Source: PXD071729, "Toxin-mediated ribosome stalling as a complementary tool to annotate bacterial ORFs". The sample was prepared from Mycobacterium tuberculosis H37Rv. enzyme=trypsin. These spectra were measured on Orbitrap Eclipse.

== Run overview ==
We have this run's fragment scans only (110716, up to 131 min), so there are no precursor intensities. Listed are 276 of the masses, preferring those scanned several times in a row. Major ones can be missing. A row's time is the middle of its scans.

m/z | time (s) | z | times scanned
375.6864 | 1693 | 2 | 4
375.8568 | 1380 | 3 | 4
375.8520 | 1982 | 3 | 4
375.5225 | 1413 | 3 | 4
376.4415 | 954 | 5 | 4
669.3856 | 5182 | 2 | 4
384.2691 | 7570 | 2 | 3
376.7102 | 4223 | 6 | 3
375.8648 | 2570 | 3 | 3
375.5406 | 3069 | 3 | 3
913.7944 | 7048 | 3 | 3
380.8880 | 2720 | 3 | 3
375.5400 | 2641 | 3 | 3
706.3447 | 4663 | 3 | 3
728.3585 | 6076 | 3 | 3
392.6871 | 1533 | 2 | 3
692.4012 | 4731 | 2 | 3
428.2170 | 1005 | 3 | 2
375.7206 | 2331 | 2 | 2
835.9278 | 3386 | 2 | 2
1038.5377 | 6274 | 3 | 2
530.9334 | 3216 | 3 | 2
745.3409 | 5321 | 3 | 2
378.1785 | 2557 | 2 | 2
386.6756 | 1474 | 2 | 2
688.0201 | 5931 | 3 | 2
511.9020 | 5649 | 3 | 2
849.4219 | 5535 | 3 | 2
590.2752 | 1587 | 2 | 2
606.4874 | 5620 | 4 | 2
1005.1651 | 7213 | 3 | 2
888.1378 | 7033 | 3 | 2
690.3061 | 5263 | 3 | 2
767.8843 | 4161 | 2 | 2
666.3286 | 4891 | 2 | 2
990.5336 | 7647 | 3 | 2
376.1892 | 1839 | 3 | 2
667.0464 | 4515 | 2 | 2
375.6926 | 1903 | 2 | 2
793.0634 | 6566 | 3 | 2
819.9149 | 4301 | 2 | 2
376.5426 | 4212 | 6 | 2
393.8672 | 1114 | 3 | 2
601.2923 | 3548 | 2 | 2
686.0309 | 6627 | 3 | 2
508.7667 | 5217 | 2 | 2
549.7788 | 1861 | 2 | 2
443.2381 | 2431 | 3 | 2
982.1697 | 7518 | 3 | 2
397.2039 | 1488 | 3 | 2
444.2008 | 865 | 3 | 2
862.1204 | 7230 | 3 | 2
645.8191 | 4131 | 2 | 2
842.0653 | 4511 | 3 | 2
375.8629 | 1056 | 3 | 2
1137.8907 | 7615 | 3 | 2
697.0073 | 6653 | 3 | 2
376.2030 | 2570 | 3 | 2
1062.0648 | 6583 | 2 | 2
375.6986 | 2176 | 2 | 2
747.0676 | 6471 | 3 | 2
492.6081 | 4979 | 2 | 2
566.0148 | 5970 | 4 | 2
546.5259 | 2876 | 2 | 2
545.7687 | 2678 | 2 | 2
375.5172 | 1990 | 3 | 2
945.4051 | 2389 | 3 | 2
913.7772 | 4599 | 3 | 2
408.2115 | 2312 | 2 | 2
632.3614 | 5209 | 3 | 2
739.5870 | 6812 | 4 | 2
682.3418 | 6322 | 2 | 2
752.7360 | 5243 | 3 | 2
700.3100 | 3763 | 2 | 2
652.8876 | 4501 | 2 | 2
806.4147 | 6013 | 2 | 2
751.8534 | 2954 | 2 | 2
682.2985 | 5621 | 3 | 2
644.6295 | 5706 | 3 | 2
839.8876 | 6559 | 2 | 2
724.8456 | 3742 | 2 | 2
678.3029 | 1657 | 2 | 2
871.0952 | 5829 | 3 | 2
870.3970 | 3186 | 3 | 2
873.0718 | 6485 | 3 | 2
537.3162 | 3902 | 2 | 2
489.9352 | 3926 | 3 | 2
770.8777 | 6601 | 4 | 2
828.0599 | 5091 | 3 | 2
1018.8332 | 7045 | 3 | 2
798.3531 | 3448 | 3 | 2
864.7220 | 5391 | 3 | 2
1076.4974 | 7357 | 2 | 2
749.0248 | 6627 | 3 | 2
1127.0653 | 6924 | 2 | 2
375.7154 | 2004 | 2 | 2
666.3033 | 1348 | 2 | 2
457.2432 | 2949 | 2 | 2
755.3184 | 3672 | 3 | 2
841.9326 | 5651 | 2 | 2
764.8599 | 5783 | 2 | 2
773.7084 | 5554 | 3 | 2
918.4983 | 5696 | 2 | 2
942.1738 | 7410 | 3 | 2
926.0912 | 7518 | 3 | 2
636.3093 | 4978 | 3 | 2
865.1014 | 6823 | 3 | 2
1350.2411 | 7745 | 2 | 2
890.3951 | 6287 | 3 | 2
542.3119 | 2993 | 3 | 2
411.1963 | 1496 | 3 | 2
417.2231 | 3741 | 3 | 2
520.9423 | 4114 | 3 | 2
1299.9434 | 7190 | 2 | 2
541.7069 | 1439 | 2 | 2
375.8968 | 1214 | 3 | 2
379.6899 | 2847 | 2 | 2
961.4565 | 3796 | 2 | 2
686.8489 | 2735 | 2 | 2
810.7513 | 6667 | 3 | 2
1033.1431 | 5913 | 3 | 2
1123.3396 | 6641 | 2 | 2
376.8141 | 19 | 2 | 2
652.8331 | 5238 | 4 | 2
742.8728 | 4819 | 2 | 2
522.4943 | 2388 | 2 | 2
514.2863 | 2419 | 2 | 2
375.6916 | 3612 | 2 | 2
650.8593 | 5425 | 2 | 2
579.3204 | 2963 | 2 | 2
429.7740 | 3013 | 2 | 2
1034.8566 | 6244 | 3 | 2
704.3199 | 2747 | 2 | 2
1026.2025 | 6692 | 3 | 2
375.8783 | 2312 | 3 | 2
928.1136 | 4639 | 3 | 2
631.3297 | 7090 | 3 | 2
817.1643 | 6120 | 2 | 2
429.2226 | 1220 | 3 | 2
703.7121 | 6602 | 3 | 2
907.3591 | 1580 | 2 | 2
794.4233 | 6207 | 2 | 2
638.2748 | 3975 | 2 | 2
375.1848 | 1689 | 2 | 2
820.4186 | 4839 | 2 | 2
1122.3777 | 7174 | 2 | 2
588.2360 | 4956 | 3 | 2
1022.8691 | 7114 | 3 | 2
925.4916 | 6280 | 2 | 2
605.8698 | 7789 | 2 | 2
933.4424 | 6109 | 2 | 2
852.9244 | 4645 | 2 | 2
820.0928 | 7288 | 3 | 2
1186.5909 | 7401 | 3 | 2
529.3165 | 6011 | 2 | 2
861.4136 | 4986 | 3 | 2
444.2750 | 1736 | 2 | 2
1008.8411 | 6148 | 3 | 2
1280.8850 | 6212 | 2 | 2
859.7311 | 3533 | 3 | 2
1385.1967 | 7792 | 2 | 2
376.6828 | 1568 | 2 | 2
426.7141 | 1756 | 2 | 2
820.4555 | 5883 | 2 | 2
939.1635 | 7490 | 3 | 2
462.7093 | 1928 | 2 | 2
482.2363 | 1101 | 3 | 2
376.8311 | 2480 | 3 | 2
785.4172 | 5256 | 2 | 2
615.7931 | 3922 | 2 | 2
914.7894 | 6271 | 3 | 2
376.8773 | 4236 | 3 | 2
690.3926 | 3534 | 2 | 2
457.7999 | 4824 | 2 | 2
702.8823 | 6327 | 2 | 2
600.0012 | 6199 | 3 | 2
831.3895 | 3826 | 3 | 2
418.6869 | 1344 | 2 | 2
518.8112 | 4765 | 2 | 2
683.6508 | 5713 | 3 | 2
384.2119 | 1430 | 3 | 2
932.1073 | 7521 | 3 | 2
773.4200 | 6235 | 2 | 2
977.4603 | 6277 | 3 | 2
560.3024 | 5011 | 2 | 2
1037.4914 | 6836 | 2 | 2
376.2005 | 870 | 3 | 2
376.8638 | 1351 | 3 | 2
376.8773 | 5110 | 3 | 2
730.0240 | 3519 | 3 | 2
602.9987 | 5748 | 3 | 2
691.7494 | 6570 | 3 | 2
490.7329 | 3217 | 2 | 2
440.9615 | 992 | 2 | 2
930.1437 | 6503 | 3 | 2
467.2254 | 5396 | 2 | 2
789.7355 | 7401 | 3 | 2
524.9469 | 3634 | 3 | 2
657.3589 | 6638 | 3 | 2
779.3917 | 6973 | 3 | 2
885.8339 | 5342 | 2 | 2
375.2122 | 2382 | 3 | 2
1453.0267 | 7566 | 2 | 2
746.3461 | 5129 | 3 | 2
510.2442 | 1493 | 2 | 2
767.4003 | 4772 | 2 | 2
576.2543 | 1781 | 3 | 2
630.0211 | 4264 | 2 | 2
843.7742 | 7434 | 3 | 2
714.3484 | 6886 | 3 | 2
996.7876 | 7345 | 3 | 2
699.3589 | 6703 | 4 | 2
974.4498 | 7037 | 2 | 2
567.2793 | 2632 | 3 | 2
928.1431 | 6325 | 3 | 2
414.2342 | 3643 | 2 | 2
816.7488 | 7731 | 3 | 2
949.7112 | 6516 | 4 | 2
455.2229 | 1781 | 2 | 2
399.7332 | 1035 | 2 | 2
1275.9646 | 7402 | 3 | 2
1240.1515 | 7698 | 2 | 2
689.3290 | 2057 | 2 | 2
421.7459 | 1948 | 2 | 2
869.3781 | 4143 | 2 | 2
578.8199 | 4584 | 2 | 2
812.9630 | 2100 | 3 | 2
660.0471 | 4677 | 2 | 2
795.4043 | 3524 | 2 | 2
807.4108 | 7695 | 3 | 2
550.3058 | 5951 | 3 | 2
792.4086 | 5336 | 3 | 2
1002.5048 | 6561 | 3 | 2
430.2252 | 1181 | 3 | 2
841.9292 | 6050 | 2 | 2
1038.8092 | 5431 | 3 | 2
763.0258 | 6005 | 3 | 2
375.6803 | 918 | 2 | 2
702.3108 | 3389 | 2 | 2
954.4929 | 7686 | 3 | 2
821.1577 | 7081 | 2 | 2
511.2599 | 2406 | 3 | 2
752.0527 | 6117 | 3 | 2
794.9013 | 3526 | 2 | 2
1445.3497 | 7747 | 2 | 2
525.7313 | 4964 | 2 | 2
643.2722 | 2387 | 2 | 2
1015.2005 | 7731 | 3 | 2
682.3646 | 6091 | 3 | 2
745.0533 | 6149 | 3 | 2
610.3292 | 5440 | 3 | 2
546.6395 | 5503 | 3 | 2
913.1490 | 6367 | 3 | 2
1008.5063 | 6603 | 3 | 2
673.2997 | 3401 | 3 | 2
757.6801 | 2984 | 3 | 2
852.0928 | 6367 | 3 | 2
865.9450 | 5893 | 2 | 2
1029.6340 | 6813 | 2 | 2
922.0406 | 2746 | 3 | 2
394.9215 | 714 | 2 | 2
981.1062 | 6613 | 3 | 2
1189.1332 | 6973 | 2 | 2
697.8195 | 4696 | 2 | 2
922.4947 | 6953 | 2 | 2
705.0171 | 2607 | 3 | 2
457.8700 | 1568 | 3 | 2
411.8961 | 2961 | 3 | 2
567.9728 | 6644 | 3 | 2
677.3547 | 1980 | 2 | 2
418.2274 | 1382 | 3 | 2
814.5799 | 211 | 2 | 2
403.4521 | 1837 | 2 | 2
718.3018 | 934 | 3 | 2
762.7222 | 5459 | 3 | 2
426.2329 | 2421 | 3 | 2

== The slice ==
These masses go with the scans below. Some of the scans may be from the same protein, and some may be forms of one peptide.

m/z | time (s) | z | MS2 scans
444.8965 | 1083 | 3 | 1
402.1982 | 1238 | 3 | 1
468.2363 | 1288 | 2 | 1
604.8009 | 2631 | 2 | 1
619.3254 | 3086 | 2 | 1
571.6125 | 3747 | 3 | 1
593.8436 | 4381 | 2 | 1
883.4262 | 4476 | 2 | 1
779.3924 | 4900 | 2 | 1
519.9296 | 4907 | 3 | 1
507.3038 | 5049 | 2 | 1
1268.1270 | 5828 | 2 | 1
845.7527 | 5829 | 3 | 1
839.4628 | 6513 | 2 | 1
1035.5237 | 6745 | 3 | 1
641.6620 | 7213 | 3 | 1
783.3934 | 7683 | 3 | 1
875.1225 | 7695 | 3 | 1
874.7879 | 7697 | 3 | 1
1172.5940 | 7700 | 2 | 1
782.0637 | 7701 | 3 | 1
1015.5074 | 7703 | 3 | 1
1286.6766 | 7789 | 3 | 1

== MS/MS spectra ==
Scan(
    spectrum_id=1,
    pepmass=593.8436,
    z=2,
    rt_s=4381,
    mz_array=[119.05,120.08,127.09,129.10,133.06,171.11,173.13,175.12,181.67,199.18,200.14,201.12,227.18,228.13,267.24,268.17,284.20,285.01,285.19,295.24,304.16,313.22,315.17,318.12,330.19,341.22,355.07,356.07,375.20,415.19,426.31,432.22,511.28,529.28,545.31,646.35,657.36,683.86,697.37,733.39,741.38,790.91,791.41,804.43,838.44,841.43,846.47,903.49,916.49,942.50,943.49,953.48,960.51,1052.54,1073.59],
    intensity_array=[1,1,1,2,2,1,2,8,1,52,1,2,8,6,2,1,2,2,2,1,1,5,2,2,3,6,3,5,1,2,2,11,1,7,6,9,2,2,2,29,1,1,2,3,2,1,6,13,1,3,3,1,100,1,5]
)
Top candidate: LIGGLSTIGAER (prob. 99%)
Source protein: Probable fatty acid synthase Fas (Fatty acid synthetase) (fas, P95029)
Annotation: 175.12 (y1), 304.16 (y2), 375.20 (y3), 432.22 (y4), 545.31 (y5), 646.35 (y6), 733.39 (y7), 846.47 (y8), 903.49 (y9), 960.51 (y10), 1073.59 (y11), 227.18 (b2), 284.20 (b3), 341.22 (b4), 415.19 (y4-17), 315.17 (y6-17(2+)), 942.50 (y10-18), 943.49 (y10-17), 199.18 (a2), 313.22 (a4), 171.11 (int IG), 173.13 (int LS-28), 201.12 (int LS), 228.13 (int IGG)

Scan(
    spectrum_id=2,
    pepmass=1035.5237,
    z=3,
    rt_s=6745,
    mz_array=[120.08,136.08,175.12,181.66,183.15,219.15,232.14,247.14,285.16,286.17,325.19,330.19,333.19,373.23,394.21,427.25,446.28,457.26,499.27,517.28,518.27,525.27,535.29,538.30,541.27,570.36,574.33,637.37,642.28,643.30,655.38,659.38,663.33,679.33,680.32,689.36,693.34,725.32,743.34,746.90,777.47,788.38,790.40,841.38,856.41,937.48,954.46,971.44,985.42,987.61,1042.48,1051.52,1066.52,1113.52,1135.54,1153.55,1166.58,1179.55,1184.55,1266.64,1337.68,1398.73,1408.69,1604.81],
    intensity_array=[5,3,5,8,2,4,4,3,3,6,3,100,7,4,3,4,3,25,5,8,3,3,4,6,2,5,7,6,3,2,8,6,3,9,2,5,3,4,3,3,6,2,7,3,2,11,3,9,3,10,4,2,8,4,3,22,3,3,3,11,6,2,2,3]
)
Top candidate: QGVSVALPSAGSGGGATIDAAALSEFTDQITGR (prob. 90%)
Source protein: Probable fatty acid synthase Fas (Fatty acid synthetase) (fas, P95029)
Annotation: 175.12 (y1), 232.14 (y2), 333.19 (y3), 446.28 (y4), 574.33 (y5), 689.36 (y6), 790.40 (y7), 937.48 (y8), 1066.52 (y9), 1153.55 (y10), 1266.64 (y11), 1337.68 (y12), 285.16 (b3), 655.38 (b7), 1135.54 (y10-18), 525.27 (b6-17), 637.37 (b7-18), 120.08 (Imm-F)

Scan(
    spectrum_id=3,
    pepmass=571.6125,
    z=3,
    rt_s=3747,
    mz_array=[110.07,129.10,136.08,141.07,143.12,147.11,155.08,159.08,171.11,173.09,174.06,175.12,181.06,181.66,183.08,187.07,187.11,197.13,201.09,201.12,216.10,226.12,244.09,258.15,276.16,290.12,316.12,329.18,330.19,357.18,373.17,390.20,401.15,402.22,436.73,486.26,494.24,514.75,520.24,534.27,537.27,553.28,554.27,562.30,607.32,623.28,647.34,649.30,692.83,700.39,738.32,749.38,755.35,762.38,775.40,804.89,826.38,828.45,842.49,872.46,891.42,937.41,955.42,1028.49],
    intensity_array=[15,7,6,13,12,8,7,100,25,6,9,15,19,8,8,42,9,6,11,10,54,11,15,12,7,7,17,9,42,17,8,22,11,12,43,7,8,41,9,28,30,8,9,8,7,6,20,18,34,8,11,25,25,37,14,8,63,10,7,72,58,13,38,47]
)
Top candidate: SQLGADIHEIDNSASR (prob. 99%)
Source protein: Probable fatty acid synthase Fas (Fatty acid synthetase) (fas, P95029)
Annotation: 175.12 (y1), 534.27 (y5), 649.30 (y6), 762.38 (y7), 891.42 (y8), 1028.49 (y9), 514.75 (y9(2+)), 692.83 (y13(2+)), 749.38 (y14(2+)), 216.10 (b2), 329.18 (b3), 402.22 (y4-18), 804.89 (y15-17(2+)), 244.09 (int GAD), 357.18 (int LGAD), 110.07 (Imm-H)

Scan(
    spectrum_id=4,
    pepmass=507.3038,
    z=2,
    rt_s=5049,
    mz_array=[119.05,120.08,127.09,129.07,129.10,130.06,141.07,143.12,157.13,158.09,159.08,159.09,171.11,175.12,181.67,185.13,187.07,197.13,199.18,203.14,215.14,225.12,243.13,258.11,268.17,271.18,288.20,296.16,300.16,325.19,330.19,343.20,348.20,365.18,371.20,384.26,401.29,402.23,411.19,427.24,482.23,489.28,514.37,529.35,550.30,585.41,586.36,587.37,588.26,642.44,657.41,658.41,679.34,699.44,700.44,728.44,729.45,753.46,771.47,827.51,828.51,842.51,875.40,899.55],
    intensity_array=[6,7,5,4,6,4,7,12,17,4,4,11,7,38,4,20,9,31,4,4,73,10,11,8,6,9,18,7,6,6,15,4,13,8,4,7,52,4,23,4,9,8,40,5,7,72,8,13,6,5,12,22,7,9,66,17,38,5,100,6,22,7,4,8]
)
Top candidate: ELADAILIR (prob. 99%)
Source protein: Probable fatty acid synthase Fas (Fatty acid synthetase) (fas, P95029)
Annotation: 175.12 (y1), 288.20 (y2), 401.29 (y3), 514.37 (y4), 585.41 (y5), 700.44 (y6), 771.47 (y7), 243.13 (b2), 158.09 (y1-17), 271.18 (y2-17), 384.26 (y3-17), 753.46 (y7-18), 225.12 (b2-18), 296.16 (b3-18), 411.19 (b4-18), 482.23 (b5-18), 215.14 (a2), 157.13 (int LA-28), 159.08 (int AD-28), 185.13 (int LA), 187.07 (int AD), 258.11 (int ADA), 371.20 (int LADA)

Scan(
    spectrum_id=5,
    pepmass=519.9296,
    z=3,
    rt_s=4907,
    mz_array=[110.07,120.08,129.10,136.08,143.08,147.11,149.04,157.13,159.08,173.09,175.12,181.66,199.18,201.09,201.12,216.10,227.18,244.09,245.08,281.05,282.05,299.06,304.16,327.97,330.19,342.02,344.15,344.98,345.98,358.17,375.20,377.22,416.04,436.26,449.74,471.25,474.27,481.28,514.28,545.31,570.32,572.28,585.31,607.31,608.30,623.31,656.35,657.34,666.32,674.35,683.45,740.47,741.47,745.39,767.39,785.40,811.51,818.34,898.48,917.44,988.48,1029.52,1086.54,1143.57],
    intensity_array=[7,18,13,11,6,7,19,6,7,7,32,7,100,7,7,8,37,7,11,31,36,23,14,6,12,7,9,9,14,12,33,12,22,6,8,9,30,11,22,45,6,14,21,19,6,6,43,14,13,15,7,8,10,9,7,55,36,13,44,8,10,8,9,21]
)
Top candidate: LLDEVAGDAEAVAER (prob. 99%)
Source protein: Probable fatty acid synthase Fas (Fatty acid synthetase) (fas, P95029)
Annotation: 175.12 (y1), 304.16 (y2), 375.20 (y3), 474.27 (y4), 545.31 (y5), 674.35 (y6), 745.39 (y7), 917.44 (y9), 988.48 (y10), 227.18 (b2), 471.25 (b4), 570.32 (b5), 358.17 (y3-17), 199.18 (a2), 244.09 (int AGD), 344.15 (int DEV)
Another precursor seems to contribute: ILSTGGMLEAAHTTR (3+), giving 377.22 (y3), 514.28 (y4), 585.31 (y5), 656.35 (y6), 785.40 (y7), 898.48 (y8), 1029.52 (y9), 1086.54 (y10), 1143.57 (y11)

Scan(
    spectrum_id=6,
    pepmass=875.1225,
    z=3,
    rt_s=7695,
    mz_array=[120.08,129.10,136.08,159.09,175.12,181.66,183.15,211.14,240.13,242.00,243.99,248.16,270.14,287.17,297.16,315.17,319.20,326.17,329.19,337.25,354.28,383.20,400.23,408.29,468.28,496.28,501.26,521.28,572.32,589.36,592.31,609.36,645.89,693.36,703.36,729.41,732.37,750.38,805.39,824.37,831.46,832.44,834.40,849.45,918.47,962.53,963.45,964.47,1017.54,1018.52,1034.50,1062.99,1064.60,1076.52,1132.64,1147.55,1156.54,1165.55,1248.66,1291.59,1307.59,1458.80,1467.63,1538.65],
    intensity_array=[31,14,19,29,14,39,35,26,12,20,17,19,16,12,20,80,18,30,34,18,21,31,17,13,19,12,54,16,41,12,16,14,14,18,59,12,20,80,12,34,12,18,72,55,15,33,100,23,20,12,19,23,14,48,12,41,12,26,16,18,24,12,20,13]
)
Top candidate: WAQAYGFPLMPIDGILVGTAAMATK picked at isotope +1 (prob. 99%)
Source protein: Probable fatty acid synthase Fas (Fatty acid synthetase) (fas, P95029)
Annotation: 248.16 (y2), 319.20 (y3), 521.28 (y5), 592.31 (y6), 693.36 (y7), 750.38 (y8), 849.45 (y9), 962.53 (y10), 1132.64 (y12), 729.41 (y15(2+)), 824.37 (b7), 1034.50 (b9), 1165.55 (b10), 129.10 (y1-18), 732.37 (y8-18), 1147.55 (b10-18), 326.17 (int PID), 496.28 (int PIDGI), 609.36 (int PIDGIL), 120.08 (Imm-F), 136.08 (Imm-Y), 159.09 (Imm-W)

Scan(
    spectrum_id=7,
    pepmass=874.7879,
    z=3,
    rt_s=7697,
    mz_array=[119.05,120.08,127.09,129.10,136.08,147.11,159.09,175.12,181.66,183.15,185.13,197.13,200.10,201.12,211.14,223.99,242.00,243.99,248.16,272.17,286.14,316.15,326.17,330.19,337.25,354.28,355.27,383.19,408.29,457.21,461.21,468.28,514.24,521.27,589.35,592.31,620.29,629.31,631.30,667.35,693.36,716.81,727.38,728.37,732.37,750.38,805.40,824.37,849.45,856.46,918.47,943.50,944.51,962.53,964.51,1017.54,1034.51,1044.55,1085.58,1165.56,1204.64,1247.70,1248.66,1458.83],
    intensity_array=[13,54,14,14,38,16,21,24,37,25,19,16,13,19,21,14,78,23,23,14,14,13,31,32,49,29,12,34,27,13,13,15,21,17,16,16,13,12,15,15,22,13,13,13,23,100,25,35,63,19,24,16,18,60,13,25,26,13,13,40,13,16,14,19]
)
Top candidate: WAQAYGFPLMPIDGILVGTAAMATK (prob. 99%)
Source protein: Probable fatty acid synthase Fas (Fatty acid synthetase) (fas, P95029)
Annotation: 147.11 (y1), 248.16 (y2), 521.27 (y5), 592.31 (y6), 693.36 (y7), 750.38 (y8), 849.45 (y9), 962.53 (y10), 457.21 (b4), 620.29 (b5), 824.37 (b7), 1034.51 (b9), 1165.56 (b10), 129.10 (y1-18), 732.37 (y8-18), 944.51 (y10-18), 964.51 (y19-18(2+)), 286.14 (int IDG), 326.17 (int PID), 383.19 (int PIDG), 667.35 (int PLMPID), 120.08 (Imm-F), 136.08 (Imm-Y), 159.09 (Imm-W)

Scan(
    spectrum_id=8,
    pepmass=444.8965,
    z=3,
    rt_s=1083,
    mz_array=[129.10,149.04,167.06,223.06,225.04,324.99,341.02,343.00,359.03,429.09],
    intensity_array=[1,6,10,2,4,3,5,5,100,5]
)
Top candidate: QISEKEEADRK (prob. 60%) or something else (prob. 40%)
Source protein: Probable fatty acid synthase Fas (Fatty acid synthetase) (fas, P95029), if the peptide is right
Annotation: 129.10 (y1-18)

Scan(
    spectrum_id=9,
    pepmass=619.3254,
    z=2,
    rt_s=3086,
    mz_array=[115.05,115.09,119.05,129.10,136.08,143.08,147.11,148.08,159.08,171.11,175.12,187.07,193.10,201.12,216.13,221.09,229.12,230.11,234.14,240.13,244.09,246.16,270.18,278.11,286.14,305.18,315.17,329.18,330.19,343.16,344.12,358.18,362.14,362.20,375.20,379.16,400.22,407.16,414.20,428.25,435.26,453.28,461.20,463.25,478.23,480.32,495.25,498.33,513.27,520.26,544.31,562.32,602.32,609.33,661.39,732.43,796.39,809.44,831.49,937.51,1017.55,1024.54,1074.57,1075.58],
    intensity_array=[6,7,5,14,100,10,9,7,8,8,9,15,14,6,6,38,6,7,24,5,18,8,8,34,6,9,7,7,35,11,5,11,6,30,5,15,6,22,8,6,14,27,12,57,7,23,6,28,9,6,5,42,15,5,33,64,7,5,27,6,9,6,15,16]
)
Top candidate: YGGEVAVVTGASK (prob. 99%)
Source protein: Probable fatty acid synthase Fas (Fatty acid synthetase) (fas, P95029)
Annotation: 147.11 (y1), 234.14 (y2), 305.18 (y3), 362.20 (y4), 463.25 (y5), 562.32 (y6), 661.39 (y7), 732.43 (y8), 831.49 (y9), 1017.55 (y11), 1074.57 (y12), 221.09 (b2), 278.11 (b3), 407.16 (b4), 129.10 (y1-18), 216.13 (y2-18), 544.31 (y6-18), 193.10 (a2), 379.16 (a4), 115.05 (int GG), 159.08 (int TG), 171.11 (int VA), 187.07 (int GE), 201.12 (int VT), 229.12 (int EV), 230.11 (int TGA), 244.09 (int GGE), 270.18 (int VAV), 286.14 (int GEV), 329.18 (int VTGA), 343.16 (int GGEV), 136.08 (Imm-Y), 1075.58 (y12+i)

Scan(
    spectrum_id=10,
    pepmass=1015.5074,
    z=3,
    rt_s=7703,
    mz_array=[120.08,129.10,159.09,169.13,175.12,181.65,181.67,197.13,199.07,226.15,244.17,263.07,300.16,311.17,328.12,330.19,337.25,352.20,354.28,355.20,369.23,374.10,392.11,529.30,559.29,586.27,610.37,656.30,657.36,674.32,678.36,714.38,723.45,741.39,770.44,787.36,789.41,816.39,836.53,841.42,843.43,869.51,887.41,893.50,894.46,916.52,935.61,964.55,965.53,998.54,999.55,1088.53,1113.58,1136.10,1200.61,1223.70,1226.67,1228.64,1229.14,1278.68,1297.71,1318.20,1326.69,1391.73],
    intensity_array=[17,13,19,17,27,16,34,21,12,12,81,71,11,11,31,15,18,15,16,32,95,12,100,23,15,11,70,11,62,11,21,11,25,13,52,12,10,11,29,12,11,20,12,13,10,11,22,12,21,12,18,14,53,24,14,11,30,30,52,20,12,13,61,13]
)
Top candidate: M[Oxidation]DEPVGELLDRFEQAAIDEVLGAGVEPK picked at isotope +1 (prob. 85%) or something else (prob. 15%)
Source protein: Probable fatty acid synthase Fas (Fatty acid synthetase) (fas, P95029)
Annotation: 244.17 (y2), 529.30 (y5), 657.36 (y7), 770.44 (y8), 869.51 (y9), 1113.58 (y11), 1226.67 (y12), 1297.71 (y13), 1228.64 (y23(2+)), 1326.69 (y25(2+)), 263.07 (b2), 392.11 (b3), 129.10 (y1-18), 226.15 (y2-18), 355.20 (y3-18), 1318.20 (y25-17(2+)), 199.07 (b2-64), 328.12 (b3-64), 374.10 (b3-18), 169.13 (int PV-28), 197.13 (int PV), 300.16 (int GEL), 120.08 (Imm-F), 1229.14 (y23(2+)+i)

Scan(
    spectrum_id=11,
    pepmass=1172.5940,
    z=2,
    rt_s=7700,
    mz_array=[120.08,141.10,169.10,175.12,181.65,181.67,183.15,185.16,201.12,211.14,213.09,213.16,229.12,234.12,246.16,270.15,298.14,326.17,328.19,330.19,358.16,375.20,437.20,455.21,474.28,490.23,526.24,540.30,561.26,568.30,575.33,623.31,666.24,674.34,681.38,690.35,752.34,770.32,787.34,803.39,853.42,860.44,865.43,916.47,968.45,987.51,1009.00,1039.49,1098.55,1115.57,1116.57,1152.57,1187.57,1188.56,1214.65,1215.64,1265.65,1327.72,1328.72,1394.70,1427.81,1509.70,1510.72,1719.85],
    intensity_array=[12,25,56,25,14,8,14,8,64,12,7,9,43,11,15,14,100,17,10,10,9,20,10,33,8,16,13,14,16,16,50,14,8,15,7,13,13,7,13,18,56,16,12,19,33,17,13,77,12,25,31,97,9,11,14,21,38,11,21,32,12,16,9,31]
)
Top candidate: DLVPAEPLDEILADYDTWLR (prob. 99%)
Source protein: Probable fatty acid synthase Fas (Fatty acid synthetase) (fas, P95029)
Annotation: 175.12 (y1), 474.28 (y3), 575.33 (y4), 690.35 (y5), 853.42 (y6), 968.45 (y7), 1039.49 (y8), 1152.57 (y9), 1265.65 (y10), 1394.70 (y11), 1719.85 (y14), 860.44 (y14(2+)), 1009.00 (y17(2+)), 229.12 (b2), 328.19 (b3), 803.39 (y13-17(2+)), 201.12 (a2), 141.10 (int PA-28), 169.10 (int PA), 183.15 (int PL-28), 185.16 (int LV-28), 211.14 (int PL), 213.16 (int LV), 298.14 (int PAE), 326.17 (int PLD), 358.16 (int LDE), 455.21 (int EPLD), 568.30 (int PLDEI), 623.31 (int PAEPLD), 681.38 (int PLDEIL)

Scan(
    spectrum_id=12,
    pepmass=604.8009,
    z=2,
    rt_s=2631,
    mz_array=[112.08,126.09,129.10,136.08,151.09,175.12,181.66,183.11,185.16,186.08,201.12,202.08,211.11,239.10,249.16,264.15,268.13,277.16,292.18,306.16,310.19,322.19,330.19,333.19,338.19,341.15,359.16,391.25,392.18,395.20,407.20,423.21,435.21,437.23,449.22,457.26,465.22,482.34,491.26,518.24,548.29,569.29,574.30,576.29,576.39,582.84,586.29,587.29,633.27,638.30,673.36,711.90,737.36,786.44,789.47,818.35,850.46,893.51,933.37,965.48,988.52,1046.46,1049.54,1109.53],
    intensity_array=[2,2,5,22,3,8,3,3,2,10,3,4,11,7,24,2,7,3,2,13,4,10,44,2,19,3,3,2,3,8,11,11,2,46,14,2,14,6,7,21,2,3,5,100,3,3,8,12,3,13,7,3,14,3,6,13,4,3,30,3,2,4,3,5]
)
Top candidate: VGSDLVM[Oxidation]SASAR (prob. 90%)
Source protein: Probable fatty acid synthase Fas (Fatty acid synthetase) (fas, P95029)
Annotation: 175.12 (y1), 333.19 (y3), 491.26 (y5), 638.30 (y6), 737.36 (y7), 850.46 (y8), 965.48 (y9), 1109.53 (y11), 359.16 (b4), 574.30 (y6-64), 673.36 (y7-64), 786.44 (y8-64), 518.24 (y10-17(2+)), 341.15 (b4-18), 129.10 (a2)

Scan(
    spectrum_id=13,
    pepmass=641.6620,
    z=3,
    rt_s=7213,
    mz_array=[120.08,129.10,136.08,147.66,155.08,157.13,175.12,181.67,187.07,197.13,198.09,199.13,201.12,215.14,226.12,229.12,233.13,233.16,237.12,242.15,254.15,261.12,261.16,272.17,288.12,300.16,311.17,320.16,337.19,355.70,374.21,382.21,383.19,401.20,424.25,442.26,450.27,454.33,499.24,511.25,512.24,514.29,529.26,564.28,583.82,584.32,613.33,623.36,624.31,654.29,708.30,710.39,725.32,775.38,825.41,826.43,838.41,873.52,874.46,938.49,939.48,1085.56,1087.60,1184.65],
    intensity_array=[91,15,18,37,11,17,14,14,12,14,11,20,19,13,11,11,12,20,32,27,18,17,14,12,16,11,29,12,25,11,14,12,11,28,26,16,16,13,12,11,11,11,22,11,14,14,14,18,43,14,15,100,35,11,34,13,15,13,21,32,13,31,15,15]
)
Top candidate: TYQFNALFLDPYLW[Trp->Kynurenin]K (prob. 90%)
Source protein: Probable fatty acid synthase Fas (Fatty acid synthetase) (fas, P95029)
Annotation: 337.19 (y2), 450.27 (y3), 613.33 (y4), 710.39 (y5), 355.70 (y5(2+)), 825.41 (y6), 938.49 (y7), 1085.56 (y8), 654.29 (b5), 725.32 (b6), 838.41 (b7), 129.10 (y1-18), 320.16 (y2-17), 708.30 (b6-17), 237.12 (a2), 374.21 (int PYL), 564.28 (int PYLW[Trp->Kynurenin]), 120.08 (Imm-F), 136.08 (Imm-Y)

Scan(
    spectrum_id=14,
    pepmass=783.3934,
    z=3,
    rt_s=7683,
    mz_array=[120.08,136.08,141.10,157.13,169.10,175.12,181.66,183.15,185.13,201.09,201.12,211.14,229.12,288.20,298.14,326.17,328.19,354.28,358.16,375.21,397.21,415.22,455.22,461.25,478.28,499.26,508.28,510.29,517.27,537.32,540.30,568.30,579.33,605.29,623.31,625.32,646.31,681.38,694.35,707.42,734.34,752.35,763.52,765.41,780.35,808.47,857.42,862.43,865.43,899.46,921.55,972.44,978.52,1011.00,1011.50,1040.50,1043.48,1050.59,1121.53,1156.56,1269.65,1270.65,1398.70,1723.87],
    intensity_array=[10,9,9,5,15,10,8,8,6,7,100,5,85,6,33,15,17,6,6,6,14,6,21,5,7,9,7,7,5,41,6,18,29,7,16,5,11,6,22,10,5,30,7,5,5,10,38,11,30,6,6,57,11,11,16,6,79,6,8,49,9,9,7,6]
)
Against scan 11, the neutral mass is about 3.98 Da heavier. The peaks in common include that scan's b2, b3 and y1. Shifted by that mass: that scan's y3 to 478.28, y4 to 579.33, y5 to 694.35, y6 to 857.42, y7 to 972.44.
Top candidate: DLVPAEPLDEILADYDTW[Trp->Kynurenin]LR (prob. 90%)
Source protein: Probable fatty acid synthase Fas (Fatty acid synthetase) (fas, P95029)
Annotation: 175.12 (y1), 288.20 (y2), 478.28 (y3), 579.33 (y4), 694.35 (y5), 857.42 (y6), 972.44 (y7), 1043.48 (y8), 1156.56 (y9), 1269.65 (y10), 1398.70 (y11), 1723.87 (y14), 862.43 (y14(2+)), 1011.00 (y17(2+)), 229.12 (b2), 328.19 (b3), 625.32 (b6), 461.25 (y3-17), 201.12 (a2), 141.10 (int PA-28), 157.13 (int LA-28), 169.10 (int PA), 183.15 (int PL-28), 185.13 (int LA), 201.09 (int AE), 211.14 (int PL), 298.14 (int PAE), 326.17 (int PLD), 358.16 (int LDE), 397.21 (int VPAE), 455.22 (int EPLD), 508.28 (int PAEPL), 568.30 (int PLDEI), 623.31 (int PAEPLD), 681.38 (int PLDEIL), 136.08 (Imm-Y), 1011.50 (y17(2+)+i), 1270.65 (y10+i)

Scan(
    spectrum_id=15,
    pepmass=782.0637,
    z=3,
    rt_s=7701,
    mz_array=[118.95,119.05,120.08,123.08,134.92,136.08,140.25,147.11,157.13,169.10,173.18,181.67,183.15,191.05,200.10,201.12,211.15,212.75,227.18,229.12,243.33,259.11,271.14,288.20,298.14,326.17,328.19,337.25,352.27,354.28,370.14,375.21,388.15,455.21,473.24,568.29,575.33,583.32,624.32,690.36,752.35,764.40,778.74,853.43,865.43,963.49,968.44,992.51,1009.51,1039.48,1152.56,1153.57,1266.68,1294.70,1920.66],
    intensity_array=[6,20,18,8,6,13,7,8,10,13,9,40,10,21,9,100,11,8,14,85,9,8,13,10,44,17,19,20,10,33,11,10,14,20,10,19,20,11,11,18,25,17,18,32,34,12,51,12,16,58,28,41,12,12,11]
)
Same neutral mass as scan 11, in a different charge state and at about the same time. Shared peaks include scan 11's b2, b3, y4, y5, y6, y7, y8 and y9.
Top candidate: DLVPAEPLDEILADYDTWLR (prob. 90%)
Source protein: Probable fatty acid synthase Fas (Fatty acid synthetase) (fas, P95029)
Annotation: 288.20 (y2), 575.33 (y4), 690.36 (y5), 853.43 (y6), 968.44 (y7), 1039.48 (y8), 1152.56 (y9), 229.12 (b2), 328.19 (b3), 624.32 (y10-18(2+)), 201.12 (a2), 298.14 (int PAE), 326.17 (int PLD), 455.21 (int EPLD), 136.08 (Imm-Y)

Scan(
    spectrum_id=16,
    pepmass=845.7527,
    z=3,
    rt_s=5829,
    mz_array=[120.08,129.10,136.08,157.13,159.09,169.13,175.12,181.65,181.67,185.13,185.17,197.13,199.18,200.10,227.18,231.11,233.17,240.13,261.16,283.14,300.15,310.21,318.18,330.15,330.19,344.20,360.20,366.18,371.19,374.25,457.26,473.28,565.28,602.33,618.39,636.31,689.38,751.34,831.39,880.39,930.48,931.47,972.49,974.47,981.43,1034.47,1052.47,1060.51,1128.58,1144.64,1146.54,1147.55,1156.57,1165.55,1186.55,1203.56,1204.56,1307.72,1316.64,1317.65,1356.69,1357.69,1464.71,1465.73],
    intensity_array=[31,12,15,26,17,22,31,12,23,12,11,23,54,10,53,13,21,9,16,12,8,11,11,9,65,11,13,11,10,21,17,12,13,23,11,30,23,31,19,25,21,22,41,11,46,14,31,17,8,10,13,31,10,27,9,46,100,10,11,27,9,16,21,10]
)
Top candidate: FTLPANTVDGGTPVIATEDATSAMR (prob. 90%)
Source protein: Probable fatty acid synthase Fas (Fatty acid synthetase) (fas, P95029)
Annotation: 175.12 (y1), 565.28 (y5), 283.14 (y5(2+)), 636.31 (y6), 751.34 (y7), 880.39 (y8), 981.43 (y9), 1052.47 (y10), 1165.55 (y11), 1034.47 (y10-18), 1147.55 (y11-18), 231.11 (b2-18), 344.20 (b3-18), 1156.57 (b12-18), 310.21 (int PVI), 120.08 (Imm-F)
Another precursor seems to contribute: IIFLGSEVNDEIANR (2+), giving 227.18 (b2), 360.20 (y3), 374.25 (b3), 473.28 (y4), 602.33 (y5), 831.39 (y7), 1146.54 (y10), 1203.56 (y11)

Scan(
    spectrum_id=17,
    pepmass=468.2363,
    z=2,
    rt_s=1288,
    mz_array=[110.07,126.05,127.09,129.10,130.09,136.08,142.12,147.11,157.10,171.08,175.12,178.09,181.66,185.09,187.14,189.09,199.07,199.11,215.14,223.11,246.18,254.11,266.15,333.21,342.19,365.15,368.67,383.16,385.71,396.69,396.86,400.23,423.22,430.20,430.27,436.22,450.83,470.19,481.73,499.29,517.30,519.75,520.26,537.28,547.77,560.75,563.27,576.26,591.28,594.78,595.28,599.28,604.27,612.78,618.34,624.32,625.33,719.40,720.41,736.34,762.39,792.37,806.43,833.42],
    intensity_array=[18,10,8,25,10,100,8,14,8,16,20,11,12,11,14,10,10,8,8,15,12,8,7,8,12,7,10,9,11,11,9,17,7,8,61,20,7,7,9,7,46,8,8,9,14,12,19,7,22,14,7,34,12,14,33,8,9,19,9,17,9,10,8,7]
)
Top candidate: ESTTSPSVK (prob. 99%)
Source protein: Probable fatty acid synthase Fas (Fatty acid synthetase) (fas, P95029)
Annotation: 147.11 (y1), 246.18 (y2), 333.21 (y3), 430.27 (y4), 517.30 (y5), 618.34 (y6), 719.40 (y7), 806.43 (y8), 129.10 (y1-18), 130.09 (y1-17), 499.29 (y5-18), 199.07 (b2-18), 189.09 (a2)

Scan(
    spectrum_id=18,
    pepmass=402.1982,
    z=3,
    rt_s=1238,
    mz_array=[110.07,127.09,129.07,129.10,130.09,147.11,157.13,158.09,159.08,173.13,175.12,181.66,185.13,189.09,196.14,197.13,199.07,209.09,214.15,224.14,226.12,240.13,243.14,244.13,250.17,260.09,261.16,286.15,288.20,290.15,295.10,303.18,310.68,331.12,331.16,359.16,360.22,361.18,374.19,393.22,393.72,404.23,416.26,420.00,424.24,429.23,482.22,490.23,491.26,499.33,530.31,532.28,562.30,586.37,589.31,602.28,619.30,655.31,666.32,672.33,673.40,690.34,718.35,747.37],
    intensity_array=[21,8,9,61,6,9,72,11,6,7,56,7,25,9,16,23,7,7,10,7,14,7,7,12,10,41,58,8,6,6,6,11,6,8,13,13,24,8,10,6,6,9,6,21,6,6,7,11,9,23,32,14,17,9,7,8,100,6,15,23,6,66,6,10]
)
Top candidate: QISEKEEADR (prob. 90%)
Source protein: Probable fatty acid synthase Fas (Fatty acid synthetase) (fas, P95029)
Annotation: 175.12 (y1), 290.15 (y2), 361.18 (y3), 490.23 (y4), 747.37 (y6), 374.19 (y6(2+)), 482.22 (y8(2+)), 158.09 (y1-17), 224.14 (b2-18), 214.15 (a2)
Another precursor seems to contribute: LASGDVNK (2+), giving 147.11 (y1), 185.13 (b2), 261.16 (y2), 360.22 (y3), 532.28 (y5), 619.30 (y6), 690.34 (y7)

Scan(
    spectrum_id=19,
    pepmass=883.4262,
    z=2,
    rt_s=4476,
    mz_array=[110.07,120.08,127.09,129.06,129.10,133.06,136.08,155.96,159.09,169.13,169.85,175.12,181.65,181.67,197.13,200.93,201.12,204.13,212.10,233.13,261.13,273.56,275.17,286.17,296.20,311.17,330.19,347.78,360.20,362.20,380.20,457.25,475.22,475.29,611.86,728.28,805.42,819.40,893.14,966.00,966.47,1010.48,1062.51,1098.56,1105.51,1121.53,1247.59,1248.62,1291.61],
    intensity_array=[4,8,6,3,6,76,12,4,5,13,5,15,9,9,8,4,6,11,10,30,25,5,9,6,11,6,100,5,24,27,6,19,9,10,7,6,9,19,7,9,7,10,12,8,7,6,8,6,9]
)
Top candidate: M[Oxidation]LVDTQGTDQWISAGK (prob. 99%)
Source protein: Probable fatty acid synthase Fas (Fatty acid synthetase) (fas, P95029)
Annotation: 204.13 (y2), 275.17 (y3), 362.20 (y4), 475.29 (y5), 1062.51 (y10), 1291.61 (y12), 261.13 (b2), 360.20 (b3), 475.22 (b4), 129.10 (y1-18), 197.13 (b2-64), 296.20 (b3-64), 233.13 (a2), 159.09 (Imm-W)

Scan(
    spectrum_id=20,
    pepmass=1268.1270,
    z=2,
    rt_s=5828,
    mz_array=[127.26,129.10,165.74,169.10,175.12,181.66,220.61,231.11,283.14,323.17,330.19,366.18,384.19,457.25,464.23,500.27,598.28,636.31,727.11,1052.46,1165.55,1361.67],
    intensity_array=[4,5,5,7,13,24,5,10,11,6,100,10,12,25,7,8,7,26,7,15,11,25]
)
The same neutral mass as scan 16, at another charge and at about the same time. Recurring here: that scan's y1, y6, y10 and y11.
Top candidate: FTLPANTVDGGTPVIATEDATSAMR (prob. 90%)
Source protein: Probable fatty acid synthase Fas (Fatty acid synthetase) (fas, P95029)
Annotation: 175.12 (y1), 464.23 (y4), 636.31 (y6), 1052.46 (y10), 1165.55 (y11), 1361.67 (y13), 231.11 (b2-18), 283.14 (int PAN), 384.19 (int PANT), 598.28 (int PANTVD)

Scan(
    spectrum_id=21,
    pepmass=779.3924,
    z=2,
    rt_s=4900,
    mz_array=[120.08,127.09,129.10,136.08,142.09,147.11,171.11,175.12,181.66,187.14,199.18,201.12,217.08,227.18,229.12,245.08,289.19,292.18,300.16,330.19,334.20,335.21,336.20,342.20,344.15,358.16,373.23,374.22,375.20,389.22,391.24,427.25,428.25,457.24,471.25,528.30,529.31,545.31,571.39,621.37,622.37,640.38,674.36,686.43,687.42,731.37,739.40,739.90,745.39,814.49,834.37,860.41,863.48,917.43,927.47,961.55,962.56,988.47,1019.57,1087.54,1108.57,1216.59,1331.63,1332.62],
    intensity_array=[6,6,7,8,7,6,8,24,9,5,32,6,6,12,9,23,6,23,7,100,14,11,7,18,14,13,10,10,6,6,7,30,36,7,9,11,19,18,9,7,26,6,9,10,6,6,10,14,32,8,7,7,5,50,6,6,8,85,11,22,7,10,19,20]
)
Same neutral mass as scan 5, in a different charge state and at about the same time. Shared peaks include that scan's b4, y1, y3, y5, y6, y7, y9 and y10.
Top candidate: LLDEVAGDAEAVAER (prob. 99%)
Source protein: Probable fatty acid synthase Fas (Fatty acid synthetase) (fas, P95029)
Annotation: 175.12 (y1), 375.20 (y3), 545.31 (y5), 674.36 (y6), 745.39 (y7), 860.41 (y8), 917.43 (y9), 988.47 (y10), 1087.54 (y11), 1216.59 (y12), 1331.63 (y13), 227.18 (b2), 342.20 (b3), 471.25 (b4), 457.24 (y4-17), 199.18 (a2), 300.16 (int EVA), 344.15 (int DEV), 358.16 (int LDE), 1332.62 (y13+i)

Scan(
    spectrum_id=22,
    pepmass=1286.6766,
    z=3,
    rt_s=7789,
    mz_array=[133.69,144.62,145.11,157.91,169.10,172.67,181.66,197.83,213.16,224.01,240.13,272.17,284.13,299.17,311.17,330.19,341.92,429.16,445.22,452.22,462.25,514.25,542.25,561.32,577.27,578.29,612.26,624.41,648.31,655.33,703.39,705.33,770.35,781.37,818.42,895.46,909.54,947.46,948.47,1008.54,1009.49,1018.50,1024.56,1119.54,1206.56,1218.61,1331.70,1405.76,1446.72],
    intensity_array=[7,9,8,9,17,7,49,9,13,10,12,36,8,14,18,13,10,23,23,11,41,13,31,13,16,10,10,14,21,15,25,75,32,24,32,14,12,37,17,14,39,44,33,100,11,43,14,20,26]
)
Top candidate: LVLGQLGLDDPVNALPAAPDSELIDLVTAELGADW[Trp->Kynurenin]PR (prob. 40%) or something else (prob. 60%)
Source protein: Probable fatty acid synthase Fas (Fatty acid synthetase) (fas, P95029), if the peptide is right
Annotation: 272.17 (y2), 462.25 (y3), 577.27 (y4), 648.31 (y5), 705.33 (y6), 818.42 (y7), 947.46 (y8), 1018.50 (y9), 1119.54 (y10), 1218.61 (y11), 1331.70 (y12), 1446.72 (y13), 213.16 (b2), 624.41 (b6), 909.54 (b9), 1024.56 (b10), 1405.76 (b14), 445.22 (y3-17), 169.10 (int PA), 240.13 (int PAA), 299.17 (int LGQ), 311.17 (int PVN), 429.16 (int PDSE), 542.25 (int PDSEL), 655.33 (int PDSELI)

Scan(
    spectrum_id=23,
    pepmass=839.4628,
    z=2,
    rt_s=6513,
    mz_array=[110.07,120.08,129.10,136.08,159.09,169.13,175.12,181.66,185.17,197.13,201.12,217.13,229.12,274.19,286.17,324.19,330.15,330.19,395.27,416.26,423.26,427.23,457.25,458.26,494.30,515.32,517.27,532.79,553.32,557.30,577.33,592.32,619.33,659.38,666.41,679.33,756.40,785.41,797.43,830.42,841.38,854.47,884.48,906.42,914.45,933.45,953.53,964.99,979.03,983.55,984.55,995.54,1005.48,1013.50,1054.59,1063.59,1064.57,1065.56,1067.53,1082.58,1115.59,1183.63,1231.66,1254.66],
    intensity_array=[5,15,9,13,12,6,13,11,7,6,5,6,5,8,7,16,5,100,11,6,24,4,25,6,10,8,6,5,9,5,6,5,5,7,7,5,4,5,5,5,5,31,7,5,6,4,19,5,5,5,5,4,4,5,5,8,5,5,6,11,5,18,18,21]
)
Top candidate: ADVAGPLAVVLDAPDVR (prob. 90%)
Source protein: Probable fatty acid synthase Fas (Fatty acid synthetase) (fas, P95029)
Annotation: 175.12 (y1), 274.19 (y2), 557.30 (y5), 785.41 (y7), 884.48 (y8), 983.55 (y9), 1054.59 (y10), 984.55 (y9+i)

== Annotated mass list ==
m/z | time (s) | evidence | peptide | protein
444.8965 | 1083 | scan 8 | QISEKEEADRK (uncertain) | fas, if the peptide is right
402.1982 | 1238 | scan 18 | QISEKEEADR | fas
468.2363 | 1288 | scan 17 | ESTTSPSVK | fas
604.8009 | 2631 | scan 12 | VGSDLVM[Oxidation]SASAR | fas
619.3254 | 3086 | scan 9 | YGGEVAVVTGASK | fas
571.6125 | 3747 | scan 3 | SQLGADIHEIDNSASR | fas
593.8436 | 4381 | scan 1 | LIGGLSTIGAER | fas
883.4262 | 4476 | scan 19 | M[Oxidation]LVDTQGTDQWISAGK | fas
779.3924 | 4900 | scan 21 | LLDEVAGDAEAVAER | fas
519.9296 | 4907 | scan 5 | LLDEVAGDAEAVAER | fas
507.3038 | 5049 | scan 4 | ELADAILIR | fas
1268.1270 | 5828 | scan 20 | FTLPANTVDGGTPVIATEDATSAMR | fas
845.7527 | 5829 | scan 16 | FTLPANTVDGGTPVIATEDATSAMR | fas
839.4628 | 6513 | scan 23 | ADVAGPLAVVLDAPDVR | fas
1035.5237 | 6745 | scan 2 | QGVSVALPSAGSGGGATIDAAALSEFTDQITGR | fas
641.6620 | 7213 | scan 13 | TYQFNALFLDPYLW[Trp->Kynurenin]K | fas
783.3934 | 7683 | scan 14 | DLVPAEPLDEILADYDTW[Trp->Kynurenin]LR | fas
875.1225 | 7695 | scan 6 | WAQAYGFPLMPIDGILVGTAAMATK picked at isotope +1 | fas
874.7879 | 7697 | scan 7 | WAQAYGFPLMPIDGILVGTAAMATK | fas
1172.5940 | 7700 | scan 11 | DLVPAEPLDEILADYDTWLR | fas
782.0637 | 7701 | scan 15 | DLVPAEPLDEILADYDTWLR | fas
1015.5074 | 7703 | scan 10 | M[Oxidation]DEPVGELLDRFEQAAIDEVLGAGVEPK picked at isotope +1 | fas
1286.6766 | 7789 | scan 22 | LVLGQLGLDDPVNALPAAPDSELIDLVTAELGADW[Trp->Kynurenin]PR (only a guess) | fas, if the peptide is right

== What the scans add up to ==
- Scans 1, 2, 3, 4, 5, 6, 7, 9, 10, 11, 12, 13, 14, 15, 16, 17, 18, 19, 20, 21 and 23: 16 peptides of Probable fatty acid synthase Fas (Fatty acid synthetase) (fas, P95029). These scans cover residues 254-263, 314-322, 474-488, 619-652, 654-669, 679-694, 698-712, 890-917, 927-943, 1004-1028, 1315-1326, 1619-1638, 1944-1976, 2114-2126 and 2250-2261 of its 3069 residues. Scans 8 and 22 may belong here too.